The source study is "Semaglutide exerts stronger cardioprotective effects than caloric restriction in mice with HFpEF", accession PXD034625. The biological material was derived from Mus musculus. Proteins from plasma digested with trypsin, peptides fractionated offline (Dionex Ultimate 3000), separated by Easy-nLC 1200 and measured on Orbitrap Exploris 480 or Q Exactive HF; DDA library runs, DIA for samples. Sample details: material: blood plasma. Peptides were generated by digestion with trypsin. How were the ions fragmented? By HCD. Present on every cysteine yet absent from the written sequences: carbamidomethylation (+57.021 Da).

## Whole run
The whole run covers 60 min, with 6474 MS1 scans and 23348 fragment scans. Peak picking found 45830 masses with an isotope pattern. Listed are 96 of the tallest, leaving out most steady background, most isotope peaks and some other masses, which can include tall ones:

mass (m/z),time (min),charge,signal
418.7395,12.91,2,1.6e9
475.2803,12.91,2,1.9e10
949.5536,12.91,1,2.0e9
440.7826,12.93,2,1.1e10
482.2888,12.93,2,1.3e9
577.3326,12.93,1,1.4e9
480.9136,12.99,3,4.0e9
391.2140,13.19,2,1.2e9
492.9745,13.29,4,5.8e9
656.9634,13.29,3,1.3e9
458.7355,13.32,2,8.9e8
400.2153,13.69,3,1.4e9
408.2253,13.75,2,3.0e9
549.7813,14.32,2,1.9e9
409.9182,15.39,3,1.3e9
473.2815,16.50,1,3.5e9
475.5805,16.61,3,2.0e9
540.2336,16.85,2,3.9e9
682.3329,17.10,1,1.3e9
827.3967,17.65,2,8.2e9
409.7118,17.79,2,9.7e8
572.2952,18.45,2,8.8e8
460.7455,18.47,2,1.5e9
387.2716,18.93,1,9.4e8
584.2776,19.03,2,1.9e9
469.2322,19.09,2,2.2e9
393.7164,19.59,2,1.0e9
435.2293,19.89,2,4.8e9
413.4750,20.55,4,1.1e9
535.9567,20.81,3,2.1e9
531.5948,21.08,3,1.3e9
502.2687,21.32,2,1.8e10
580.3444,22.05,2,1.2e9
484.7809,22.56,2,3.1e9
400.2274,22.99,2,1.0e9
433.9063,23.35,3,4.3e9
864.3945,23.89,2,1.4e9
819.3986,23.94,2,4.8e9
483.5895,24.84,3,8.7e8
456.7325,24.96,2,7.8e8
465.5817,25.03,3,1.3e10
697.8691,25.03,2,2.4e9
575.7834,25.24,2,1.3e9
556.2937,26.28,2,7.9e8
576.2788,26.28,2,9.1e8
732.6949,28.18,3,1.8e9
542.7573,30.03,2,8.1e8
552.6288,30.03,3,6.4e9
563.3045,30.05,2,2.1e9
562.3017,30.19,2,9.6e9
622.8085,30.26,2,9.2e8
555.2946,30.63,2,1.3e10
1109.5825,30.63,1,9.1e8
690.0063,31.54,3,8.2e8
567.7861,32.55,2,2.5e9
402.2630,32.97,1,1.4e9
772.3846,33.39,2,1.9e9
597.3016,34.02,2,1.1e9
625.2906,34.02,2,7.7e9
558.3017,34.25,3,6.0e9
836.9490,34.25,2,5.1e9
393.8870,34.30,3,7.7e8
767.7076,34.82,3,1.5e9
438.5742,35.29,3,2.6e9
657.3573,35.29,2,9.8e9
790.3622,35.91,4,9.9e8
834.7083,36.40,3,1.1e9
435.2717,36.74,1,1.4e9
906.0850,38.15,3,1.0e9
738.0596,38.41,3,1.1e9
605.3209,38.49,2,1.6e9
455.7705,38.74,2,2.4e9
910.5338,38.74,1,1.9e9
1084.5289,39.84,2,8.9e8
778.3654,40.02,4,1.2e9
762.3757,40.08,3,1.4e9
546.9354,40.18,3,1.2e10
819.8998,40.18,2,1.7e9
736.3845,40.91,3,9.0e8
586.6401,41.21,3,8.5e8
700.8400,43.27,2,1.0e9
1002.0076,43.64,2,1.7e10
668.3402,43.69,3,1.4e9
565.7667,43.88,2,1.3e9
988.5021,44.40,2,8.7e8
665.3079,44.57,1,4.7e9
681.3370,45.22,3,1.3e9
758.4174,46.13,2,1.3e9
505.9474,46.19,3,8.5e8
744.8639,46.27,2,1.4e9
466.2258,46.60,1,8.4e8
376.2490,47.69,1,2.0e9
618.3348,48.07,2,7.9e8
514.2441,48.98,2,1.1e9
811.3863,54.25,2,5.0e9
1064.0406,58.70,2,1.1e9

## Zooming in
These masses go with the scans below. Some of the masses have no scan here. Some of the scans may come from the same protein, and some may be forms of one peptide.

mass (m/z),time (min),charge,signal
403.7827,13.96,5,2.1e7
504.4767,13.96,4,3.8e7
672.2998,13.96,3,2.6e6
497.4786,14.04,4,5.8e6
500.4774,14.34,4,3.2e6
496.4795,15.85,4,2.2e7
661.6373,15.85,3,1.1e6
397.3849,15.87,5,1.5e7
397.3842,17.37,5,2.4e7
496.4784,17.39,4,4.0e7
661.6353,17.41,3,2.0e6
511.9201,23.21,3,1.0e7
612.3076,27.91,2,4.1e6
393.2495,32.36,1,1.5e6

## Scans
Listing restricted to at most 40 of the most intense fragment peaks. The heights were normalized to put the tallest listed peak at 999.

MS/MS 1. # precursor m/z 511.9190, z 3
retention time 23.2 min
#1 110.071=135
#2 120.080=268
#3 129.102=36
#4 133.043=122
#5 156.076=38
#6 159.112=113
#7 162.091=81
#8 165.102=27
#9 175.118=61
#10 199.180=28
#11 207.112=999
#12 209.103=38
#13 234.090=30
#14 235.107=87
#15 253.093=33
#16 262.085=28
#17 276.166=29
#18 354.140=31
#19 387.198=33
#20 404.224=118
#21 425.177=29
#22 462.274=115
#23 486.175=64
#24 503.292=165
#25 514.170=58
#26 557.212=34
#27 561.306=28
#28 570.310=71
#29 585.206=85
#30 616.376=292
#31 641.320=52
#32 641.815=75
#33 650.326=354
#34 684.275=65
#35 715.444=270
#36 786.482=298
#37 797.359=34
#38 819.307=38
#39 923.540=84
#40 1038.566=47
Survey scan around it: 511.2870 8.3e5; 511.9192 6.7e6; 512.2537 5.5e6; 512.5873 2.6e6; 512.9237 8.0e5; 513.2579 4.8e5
Peptide call: SFCTDHAVLVQTR
Probability correct: 99%
What each peak is: imm H (110.071); imm F (120.080); imm C(cam) (133.043); y1 (175.118); a2 (207.112); internal-HA (209.103); internal-CT-CO (234.090); b2 (235.107); internal-DH (253.093); internal-CT (262.085); y2 (276.166); internal-TDH (354.140); y3-NH3 (387.198); y3 (404.224); internal-TDHA (425.177); y8 2+ (462.274); y4 (503.292); internal-CTDH (514.170); y10-H2O 2+ (561.306); y10 2+ (570.310); y5 (616.376); y11-H2O 2+ (641.320); y11-NH3 2+ (641.815); y11 2+ (650.326); y6 (715.444); y7 (786.482); b7 (819.307); y8 (923.540); y9 (1038.566)

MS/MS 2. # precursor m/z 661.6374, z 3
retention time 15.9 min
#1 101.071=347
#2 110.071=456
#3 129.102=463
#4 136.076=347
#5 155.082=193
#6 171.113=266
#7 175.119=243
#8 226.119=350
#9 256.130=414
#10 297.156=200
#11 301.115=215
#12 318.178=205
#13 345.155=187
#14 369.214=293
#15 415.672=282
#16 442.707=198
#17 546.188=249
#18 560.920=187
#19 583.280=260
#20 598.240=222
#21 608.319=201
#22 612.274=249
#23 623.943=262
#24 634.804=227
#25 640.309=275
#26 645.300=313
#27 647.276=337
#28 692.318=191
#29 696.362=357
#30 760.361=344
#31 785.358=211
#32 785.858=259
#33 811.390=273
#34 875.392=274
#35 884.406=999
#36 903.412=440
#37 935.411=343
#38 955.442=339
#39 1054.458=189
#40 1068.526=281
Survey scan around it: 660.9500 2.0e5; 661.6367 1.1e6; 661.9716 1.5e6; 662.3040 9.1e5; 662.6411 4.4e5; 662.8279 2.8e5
Peptide call: IGDQWDKQHDLGHM[Oxidation]MR
Probability correct: 50%
Lower-ranked matches: IGDQWDKQHDLGHMM[Oxidation]R 50%
Too few site-determining ions to place the modification firmly.
What each peak is, taking the likeliest candidate: imm Q (101.071); imm H (110.071); b2 (171.113); y1 (175.119); internal-GDQ (301.115); y5-CH4SO (583.280); b10 2+ (612.274); y15 3+ (623.943); y10 2+ (634.804); precursor-CH4SO 3+ (640.309); y5 (647.276); y11 2+ (692.318); y6-CH4SO (696.362); y6 (760.361); y12 2+ (785.358); y12 2+ 13C (785.858); y7-CH4SO (811.390); y7 (875.392); y15-CH4SO 2+ (903.412); y15 2+ (935.411)

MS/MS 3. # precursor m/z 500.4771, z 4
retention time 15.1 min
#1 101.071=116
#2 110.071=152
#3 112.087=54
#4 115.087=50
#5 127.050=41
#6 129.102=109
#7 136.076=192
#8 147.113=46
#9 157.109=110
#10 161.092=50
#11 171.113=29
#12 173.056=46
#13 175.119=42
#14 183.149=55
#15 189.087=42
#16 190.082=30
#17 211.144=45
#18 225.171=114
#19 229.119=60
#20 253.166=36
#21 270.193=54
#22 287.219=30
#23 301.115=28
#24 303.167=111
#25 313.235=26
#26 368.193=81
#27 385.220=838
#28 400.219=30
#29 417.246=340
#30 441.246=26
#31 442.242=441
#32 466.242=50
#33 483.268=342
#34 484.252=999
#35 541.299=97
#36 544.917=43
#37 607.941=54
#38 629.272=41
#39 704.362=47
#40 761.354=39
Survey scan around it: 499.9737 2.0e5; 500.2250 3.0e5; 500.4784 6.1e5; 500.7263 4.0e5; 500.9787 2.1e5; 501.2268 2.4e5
Peptide call: not identified

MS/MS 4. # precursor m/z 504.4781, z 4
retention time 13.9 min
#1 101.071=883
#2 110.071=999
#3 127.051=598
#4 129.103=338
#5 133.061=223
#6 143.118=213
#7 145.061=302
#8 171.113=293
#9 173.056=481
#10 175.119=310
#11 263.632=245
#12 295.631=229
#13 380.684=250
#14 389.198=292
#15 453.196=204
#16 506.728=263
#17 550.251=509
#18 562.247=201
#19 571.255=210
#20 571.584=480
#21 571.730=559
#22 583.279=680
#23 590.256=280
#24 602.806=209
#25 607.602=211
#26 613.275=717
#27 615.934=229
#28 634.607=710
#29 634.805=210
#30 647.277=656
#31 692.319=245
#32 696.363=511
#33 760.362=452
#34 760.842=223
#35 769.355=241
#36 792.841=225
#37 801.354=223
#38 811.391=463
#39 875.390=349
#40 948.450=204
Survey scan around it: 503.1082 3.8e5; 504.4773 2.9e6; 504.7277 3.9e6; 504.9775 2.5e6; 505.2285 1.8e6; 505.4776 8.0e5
Peptide call: IGDQW[Dioxidation]DKQHDLGHMM[Oxidation]R
Probability correct: 45%
Lower-ranked matches: IGDQW[Dioxidation]DKQHDLGHM[Oxidation]MR 40%
Too few site-determining ions to place the modification firmly.
What each peak is, taking the likeliest candidate: imm Q (101.071); imm H (110.071); a2 (143.118); internal-GD-CO (145.061); b2 (171.113); internal-GD (173.056); y1 (175.119); y4-CH4SO 2+ (263.632); y4 2+ (295.631); y6 2+ (380.684); y3-CH4SO (389.198); y3 (453.196); y8 2+ (506.728); b9-NH3 2+ (562.247); y5-CH4SO (583.279); y4 (590.256); y10-CH4SO 2+ (602.806); y15 3+ (634.607); y10 2+ (634.805); y5 (647.277); y11 2+ (692.319); y6-CH4SO (696.363); y6 (760.362); y12-CH4SO 2+ (769.355); y12-NH3 2+ (792.841); y12 2+ (801.354); y7-CH4SO (811.391); b7 (875.390); y8-CH4SO (948.450)

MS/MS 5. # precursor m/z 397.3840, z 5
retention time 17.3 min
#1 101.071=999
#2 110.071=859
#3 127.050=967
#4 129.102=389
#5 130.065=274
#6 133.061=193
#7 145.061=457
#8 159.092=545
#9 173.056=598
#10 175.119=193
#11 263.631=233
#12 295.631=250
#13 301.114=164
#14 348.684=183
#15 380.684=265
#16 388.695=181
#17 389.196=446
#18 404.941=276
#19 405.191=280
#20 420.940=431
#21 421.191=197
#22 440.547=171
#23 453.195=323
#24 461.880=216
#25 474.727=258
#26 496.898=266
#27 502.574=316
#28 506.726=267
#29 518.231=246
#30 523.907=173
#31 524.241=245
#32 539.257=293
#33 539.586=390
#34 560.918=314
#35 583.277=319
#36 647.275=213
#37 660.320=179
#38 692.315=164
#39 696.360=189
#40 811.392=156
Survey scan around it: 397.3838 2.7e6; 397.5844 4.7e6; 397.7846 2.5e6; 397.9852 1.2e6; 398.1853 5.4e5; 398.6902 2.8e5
Peptide call: IGDQWDKQHDLGHM[Oxidation]MR
Probability correct: 55%
Lower-ranked matches: IGDQWDKQHDLGHMM[Oxidation]R 45%
Too few site-determining ions to place the modification firmly.
What each peak is, taking the likeliest candidate: imm Q (101.071); imm H (110.071); imm W (159.092); y1 (175.119); y4-CH4SO 2+ (263.631); y4 2+ (295.631); internal-GDQ (301.114); y6-CH4SO 2+ (348.684); y6 2+ (380.684); y3-CH4SO (389.196); y3 (453.195); y11 3+ (461.880); y8-CH4SO 2+ (474.727); y8 2+ (506.726); y12 3+ (523.907); y12 3+ 13C (524.241); y5-CH4SO (583.277); y5 (647.275); y11-CH4SO 2+ (660.320); y11 2+ (692.315); y6-CH4SO (696.360); y7-CH4SO (811.392)

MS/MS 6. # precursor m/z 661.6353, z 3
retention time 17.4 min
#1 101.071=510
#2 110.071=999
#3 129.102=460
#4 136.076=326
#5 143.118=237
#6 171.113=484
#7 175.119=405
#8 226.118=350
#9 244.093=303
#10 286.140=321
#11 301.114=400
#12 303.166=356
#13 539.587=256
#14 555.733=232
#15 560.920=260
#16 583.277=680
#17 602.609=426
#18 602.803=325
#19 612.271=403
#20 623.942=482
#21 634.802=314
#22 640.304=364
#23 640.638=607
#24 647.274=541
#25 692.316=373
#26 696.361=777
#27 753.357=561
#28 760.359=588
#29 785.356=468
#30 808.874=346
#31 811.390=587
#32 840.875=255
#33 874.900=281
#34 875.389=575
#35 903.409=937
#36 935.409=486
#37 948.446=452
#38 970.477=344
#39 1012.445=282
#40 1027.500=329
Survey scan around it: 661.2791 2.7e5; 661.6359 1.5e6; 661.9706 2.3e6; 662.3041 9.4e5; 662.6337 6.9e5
Peptide call: IGDQWDKQHDLGHM[Oxidation]MR
Probability correct: 55%
Lower-ranked matches: IGDQWDKQHDLGHMM[Oxidation]R 45%
Too few site-determining ions to place the modification firmly.
What each peak is, taking the likeliest candidate: imm Q (101.071); imm H (110.071); a2 (143.118); b2 (171.113); y1 (175.119); b3 (286.140); internal-GDQ (301.114); y5-CH4SO (583.277); y10-CH4SO 2+ (602.803); b10 2+ (612.271); y15 3+ (623.942); y10 2+ (634.802); precursor-CH4SO 3+ (640.304); precursor-CH4SO 3+ 13C (640.638); y5 (647.274); y11 2+ (692.316); y6-CH4SO (696.361); y12-CH4SO 2+ (753.357); y6 (760.359); y12 2+ (785.356); y7-CH4SO (811.390); y13-NH3 2+ (840.875); y7 (875.389); y15-CH4SO 2+ (903.409); y15 2+ (935.409); y8-CH4SO (948.446); y8 (1012.445)

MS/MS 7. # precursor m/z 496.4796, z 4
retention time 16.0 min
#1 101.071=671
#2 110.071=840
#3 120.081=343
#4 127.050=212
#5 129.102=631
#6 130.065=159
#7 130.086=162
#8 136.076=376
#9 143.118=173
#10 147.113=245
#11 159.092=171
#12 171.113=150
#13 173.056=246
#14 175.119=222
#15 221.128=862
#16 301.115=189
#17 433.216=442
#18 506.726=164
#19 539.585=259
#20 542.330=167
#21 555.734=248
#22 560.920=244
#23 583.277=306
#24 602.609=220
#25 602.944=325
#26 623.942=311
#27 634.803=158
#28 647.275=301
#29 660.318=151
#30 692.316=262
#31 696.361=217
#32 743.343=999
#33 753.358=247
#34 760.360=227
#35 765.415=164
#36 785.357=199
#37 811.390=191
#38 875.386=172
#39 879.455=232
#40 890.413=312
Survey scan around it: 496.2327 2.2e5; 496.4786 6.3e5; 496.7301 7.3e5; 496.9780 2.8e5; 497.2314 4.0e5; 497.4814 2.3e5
Peptide call: IGDQWDKQHDLGHM[Oxidation]MR
Probability correct: 50%
Lower-ranked matches: IGDQWDKQHDLGHMM[Oxidation]R 50%
Too few site-determining ions to place the modification firmly.
What each peak is, taking the likeliest candidate: imm Q (101.071); imm H (110.071); a2 (143.118); imm W (159.092); b2 (171.113); y1 (175.119); internal-GDQ (301.115); y8 2+ (506.726); y5-CH4SO (583.277); y15 3+ (623.942); y10 2+ (634.803); y5 (647.275); y11-CH4SO 2+ (660.318); y11 2+ (692.316); y6-CH4SO (696.361); y12-CH4SO 2+ (753.358); y6 (760.360); y12 2+ (785.357); y7-CH4SO (811.390); y7 (875.386)

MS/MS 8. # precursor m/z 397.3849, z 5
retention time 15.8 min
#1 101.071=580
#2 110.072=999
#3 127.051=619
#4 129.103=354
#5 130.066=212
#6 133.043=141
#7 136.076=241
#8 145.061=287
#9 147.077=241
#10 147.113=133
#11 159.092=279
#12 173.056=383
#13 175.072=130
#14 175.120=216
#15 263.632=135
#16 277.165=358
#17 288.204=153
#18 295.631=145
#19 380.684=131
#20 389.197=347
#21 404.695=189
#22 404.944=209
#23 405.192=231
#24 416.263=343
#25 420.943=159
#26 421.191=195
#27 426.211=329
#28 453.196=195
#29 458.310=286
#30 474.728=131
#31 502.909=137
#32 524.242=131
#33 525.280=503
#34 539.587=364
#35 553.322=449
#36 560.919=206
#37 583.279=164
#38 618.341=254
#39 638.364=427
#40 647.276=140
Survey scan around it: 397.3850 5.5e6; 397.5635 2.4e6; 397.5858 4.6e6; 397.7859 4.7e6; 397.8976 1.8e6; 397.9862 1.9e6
Peptide call: IGDQWDKQHDLGHM[Oxidation]MR
Probability correct: 50%
Lower-ranked matches: IGDQWDKQHDLGHMM[Oxidation]R 40%
Too few site-determining ions to place the modification firmly.
What each peak is, taking the likeliest candidate: imm Q (101.071); imm H (110.072); imm W (159.092); y1 (175.120); y4-CH4SO 2+ (263.632); y4 2+ (295.631); y6 2+ (380.684); y3-CH4SO (389.197); y3 (453.196); y5-CH4SO (583.279); y5 (647.276)

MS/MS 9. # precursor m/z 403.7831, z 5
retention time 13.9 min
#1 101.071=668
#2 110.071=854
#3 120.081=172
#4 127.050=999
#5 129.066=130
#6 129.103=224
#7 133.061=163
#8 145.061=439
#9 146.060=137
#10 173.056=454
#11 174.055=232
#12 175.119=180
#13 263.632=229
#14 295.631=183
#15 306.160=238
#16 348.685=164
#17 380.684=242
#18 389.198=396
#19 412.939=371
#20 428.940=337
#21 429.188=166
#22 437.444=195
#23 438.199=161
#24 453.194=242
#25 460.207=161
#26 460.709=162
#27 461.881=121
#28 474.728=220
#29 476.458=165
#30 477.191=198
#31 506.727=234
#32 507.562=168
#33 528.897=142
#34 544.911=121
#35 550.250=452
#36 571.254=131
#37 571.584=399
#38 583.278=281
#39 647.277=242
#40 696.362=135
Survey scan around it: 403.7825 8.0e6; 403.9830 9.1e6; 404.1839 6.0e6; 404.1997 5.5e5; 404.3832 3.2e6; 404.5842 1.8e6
Peptide call: IGDQW[Dioxidation]DKQHDLGHM[Oxidation]MR
Probability correct: 70%
Lower-ranked matches: IGDQW[Dioxidation]DKQHDLGHMM[Oxidation]R 10%
Too few site-determining ions to place the modification firmly.
What each peak is, taking the likeliest candidate: imm Q (101.071); imm H (110.071); y1 (175.119); y4-CH4SO 2+ (263.632); y4 2+ (295.631); y2 (306.160); y6-CH4SO 2+ (348.685); y6 2+ (380.684); y3-CH4SO (389.198); b7 2+ (438.199); y3 (453.194); y11 3+ (461.881); y8-CH4SO 2+ (474.728); y8 2+ (506.727); y5-CH4SO (583.278); y5 (647.277); y6-CH4SO (696.362)

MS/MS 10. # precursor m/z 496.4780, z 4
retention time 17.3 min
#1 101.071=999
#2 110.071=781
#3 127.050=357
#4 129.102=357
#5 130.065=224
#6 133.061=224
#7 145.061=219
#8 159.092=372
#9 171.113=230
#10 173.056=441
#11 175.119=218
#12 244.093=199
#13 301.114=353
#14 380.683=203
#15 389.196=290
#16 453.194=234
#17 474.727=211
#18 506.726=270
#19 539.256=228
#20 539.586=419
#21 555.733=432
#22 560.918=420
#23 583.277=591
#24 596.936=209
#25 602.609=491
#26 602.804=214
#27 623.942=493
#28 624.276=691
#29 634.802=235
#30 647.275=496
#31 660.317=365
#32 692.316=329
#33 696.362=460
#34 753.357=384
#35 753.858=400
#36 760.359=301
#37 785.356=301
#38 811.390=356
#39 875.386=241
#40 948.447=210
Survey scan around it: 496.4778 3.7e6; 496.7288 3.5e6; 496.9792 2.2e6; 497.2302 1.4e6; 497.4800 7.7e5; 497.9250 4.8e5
Peptide call: IGDQWDKQHDLGHM[Oxidation]MR
Probability correct: 55%
Lower-ranked matches: IGDQWDKQHDLGHMM[Oxidation]R 45%
Too few site-determining ions to place the modification firmly.
What each peak is, taking the likeliest candidate: imm Q (101.071); imm H (110.071); imm W (159.092); b2 (171.113); y1 (175.119); internal-GDQ (301.114); y6 2+ (380.683); y3-CH4SO (389.196); y3 (453.194); y8-CH4SO 2+ (474.727); y8 2+ (506.726); y5-CH4SO (583.277); y10-CH4SO 2+ (602.804); y15 3+ (623.942); y15 3+ 13C (624.276); y10 2+ (634.802); y5 (647.275); y11-CH4SO 2+ (660.317); y11 2+ (692.316); y6-CH4SO (696.362); y12-CH4SO 2+ (753.357); y12-CH4SO 2+ 13C (753.858); y6 (760.359); y12 2+ (785.356); y7-CH4SO (811.390); y7 (875.386); y8-CH4SO (948.447)

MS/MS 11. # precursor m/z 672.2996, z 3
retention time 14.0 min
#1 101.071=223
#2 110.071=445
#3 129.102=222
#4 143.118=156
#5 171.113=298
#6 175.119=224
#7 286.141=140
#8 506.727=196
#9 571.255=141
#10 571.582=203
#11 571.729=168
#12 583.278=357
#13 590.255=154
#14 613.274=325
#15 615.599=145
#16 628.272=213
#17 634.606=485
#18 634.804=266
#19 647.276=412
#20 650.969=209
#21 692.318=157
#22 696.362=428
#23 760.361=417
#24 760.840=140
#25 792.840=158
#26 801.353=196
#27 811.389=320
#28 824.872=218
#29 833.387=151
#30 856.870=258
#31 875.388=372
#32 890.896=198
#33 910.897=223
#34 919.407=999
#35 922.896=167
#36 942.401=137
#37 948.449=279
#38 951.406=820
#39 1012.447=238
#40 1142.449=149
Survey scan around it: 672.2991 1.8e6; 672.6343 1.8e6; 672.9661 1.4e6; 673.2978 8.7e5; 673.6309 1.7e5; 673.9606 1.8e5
Peptide call: IGDQW[Dioxidation]DKQHDLGHMM[Oxidation]R
Probability correct: 45%
Lower-ranked matches: IGDQW[Dioxidation]DKQHDLGHM[Oxidation]MR 40%
Too few site-determining ions to place the modification firmly.
What each peak is, taking the likeliest candidate: imm Q (101.071); imm H (110.071); a2 (143.118); b2 (171.113); y1 (175.119); b3 (286.141); y8 2+ (506.727); y5-CH4SO (583.278); y4 (590.255); y14 3+ (615.599); b10 2+ (628.272); y15 3+ (634.606); y10 2+ (634.804); y5 (647.276); precursor-CH4SO 3+ (650.969); y11 2+ (692.318); y6-CH4SO (696.362); y6 (760.361); y12-NH3 2+ (792.840); y12 2+ (801.353); y7-CH4SO (811.389); y13-NH3 2+ (856.870); b7 (875.388); y14-CH4SO 2+ (890.896); y15-CH4SO 2+ (919.407); y14 2+ (922.896); y15-H2O 2+ (942.401); y8-CH4SO (948.449); y15 2+ (951.406); y8 (1012.447)

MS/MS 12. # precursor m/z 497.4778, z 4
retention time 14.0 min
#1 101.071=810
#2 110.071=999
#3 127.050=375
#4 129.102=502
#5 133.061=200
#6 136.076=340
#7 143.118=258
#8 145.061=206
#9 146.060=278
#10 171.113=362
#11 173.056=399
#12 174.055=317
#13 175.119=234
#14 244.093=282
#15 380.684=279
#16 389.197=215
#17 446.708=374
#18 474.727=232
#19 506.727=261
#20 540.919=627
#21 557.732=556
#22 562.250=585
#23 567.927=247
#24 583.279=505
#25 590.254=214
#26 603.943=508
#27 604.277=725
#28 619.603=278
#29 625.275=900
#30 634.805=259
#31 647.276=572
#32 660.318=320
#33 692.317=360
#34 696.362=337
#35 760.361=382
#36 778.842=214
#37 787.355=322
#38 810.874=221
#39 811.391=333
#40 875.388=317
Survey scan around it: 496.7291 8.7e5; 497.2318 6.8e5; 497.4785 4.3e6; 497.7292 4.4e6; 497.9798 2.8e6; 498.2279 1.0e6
Peptide call: IGDQW[Trp->Kynurenin]DKQHDLGHMM[Oxidation]R
Probability correct: 45%
Lower-ranked matches: IGDQW[Trp->Kynurenin]DKQHDLGHM[Oxidation]MR 40%
Too few site-determining ions to place the modification firmly.
What each peak is, taking the likeliest candidate: imm Q (101.071); imm H (110.071); a2 (143.118); internal-GD-CO (145.061); b2 (171.113); internal-GD (173.056); y1 (175.119); internal-DQ (244.093); y6 2+ (380.684); y3-CH4SO (389.197); y8-CH4SO 2+ (474.727); y8 2+ (506.727); y13 3+ (567.927); y5-CH4SO (583.279); y4 (590.254); b5 (604.277); y15 3+ (625.275); y10 2+ (634.805); y5 (647.276); y11-CH4SO 2+ (660.318); y11 2+ (692.317); y6-CH4SO (696.362); y6 (760.361); y12-NH3 2+ (778.842); y12 2+ (787.355); y7-CH4SO (811.391); y7 (875.388)

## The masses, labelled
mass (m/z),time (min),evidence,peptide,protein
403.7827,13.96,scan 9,IGDQW[Dioxidation]DKQHDLGHM[Oxidation]MR (uncertain),"Fn1, if the peptide is right"
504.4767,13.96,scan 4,IGDQW[Dioxidation]DKQHDLGHMM[Oxidation]R (site uncertain),Fn1
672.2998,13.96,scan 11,IGDQW[Dioxidation]DKQHDLGHMM[Oxidation]R (site uncertain),Fn1
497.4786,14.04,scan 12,IGDQW[Trp->Kynurenin]DKQHDLGHMM[Oxidation]R (site uncertain),Fn1
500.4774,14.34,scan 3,unlabelled,-
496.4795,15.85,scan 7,IGDQWDKQHDLGHM[Oxidation]MR (site uncertain),Fn1
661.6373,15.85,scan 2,IGDQWDKQHDLGHM[Oxidation]MR (site uncertain),Fn1
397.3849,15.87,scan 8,IGDQWDKQHDLGHM[Oxidation]MR (site uncertain),Fn1
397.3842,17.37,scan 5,IGDQWDKQHDLGHM[Oxidation]MR (site uncertain),Fn1
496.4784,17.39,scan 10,IGDQWDKQHDLGHM[Oxidation]MR (site uncertain),Fn1
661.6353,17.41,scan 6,IGDQWDKQHDLGHM[Oxidation]MR (site uncertain),Fn1
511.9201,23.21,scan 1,SFCTDHAVLVQTR,Fn1
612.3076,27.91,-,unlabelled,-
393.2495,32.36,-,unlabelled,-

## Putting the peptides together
- Scans 1, 2, 4, 5, 6, 7, 8, 10, 11 and 12: 2 peptides of Fibronectin (Fn1, P11276). These scans cover residues 399-411 and 480-495 of its 2477 residues. Scan 9 may belong here too.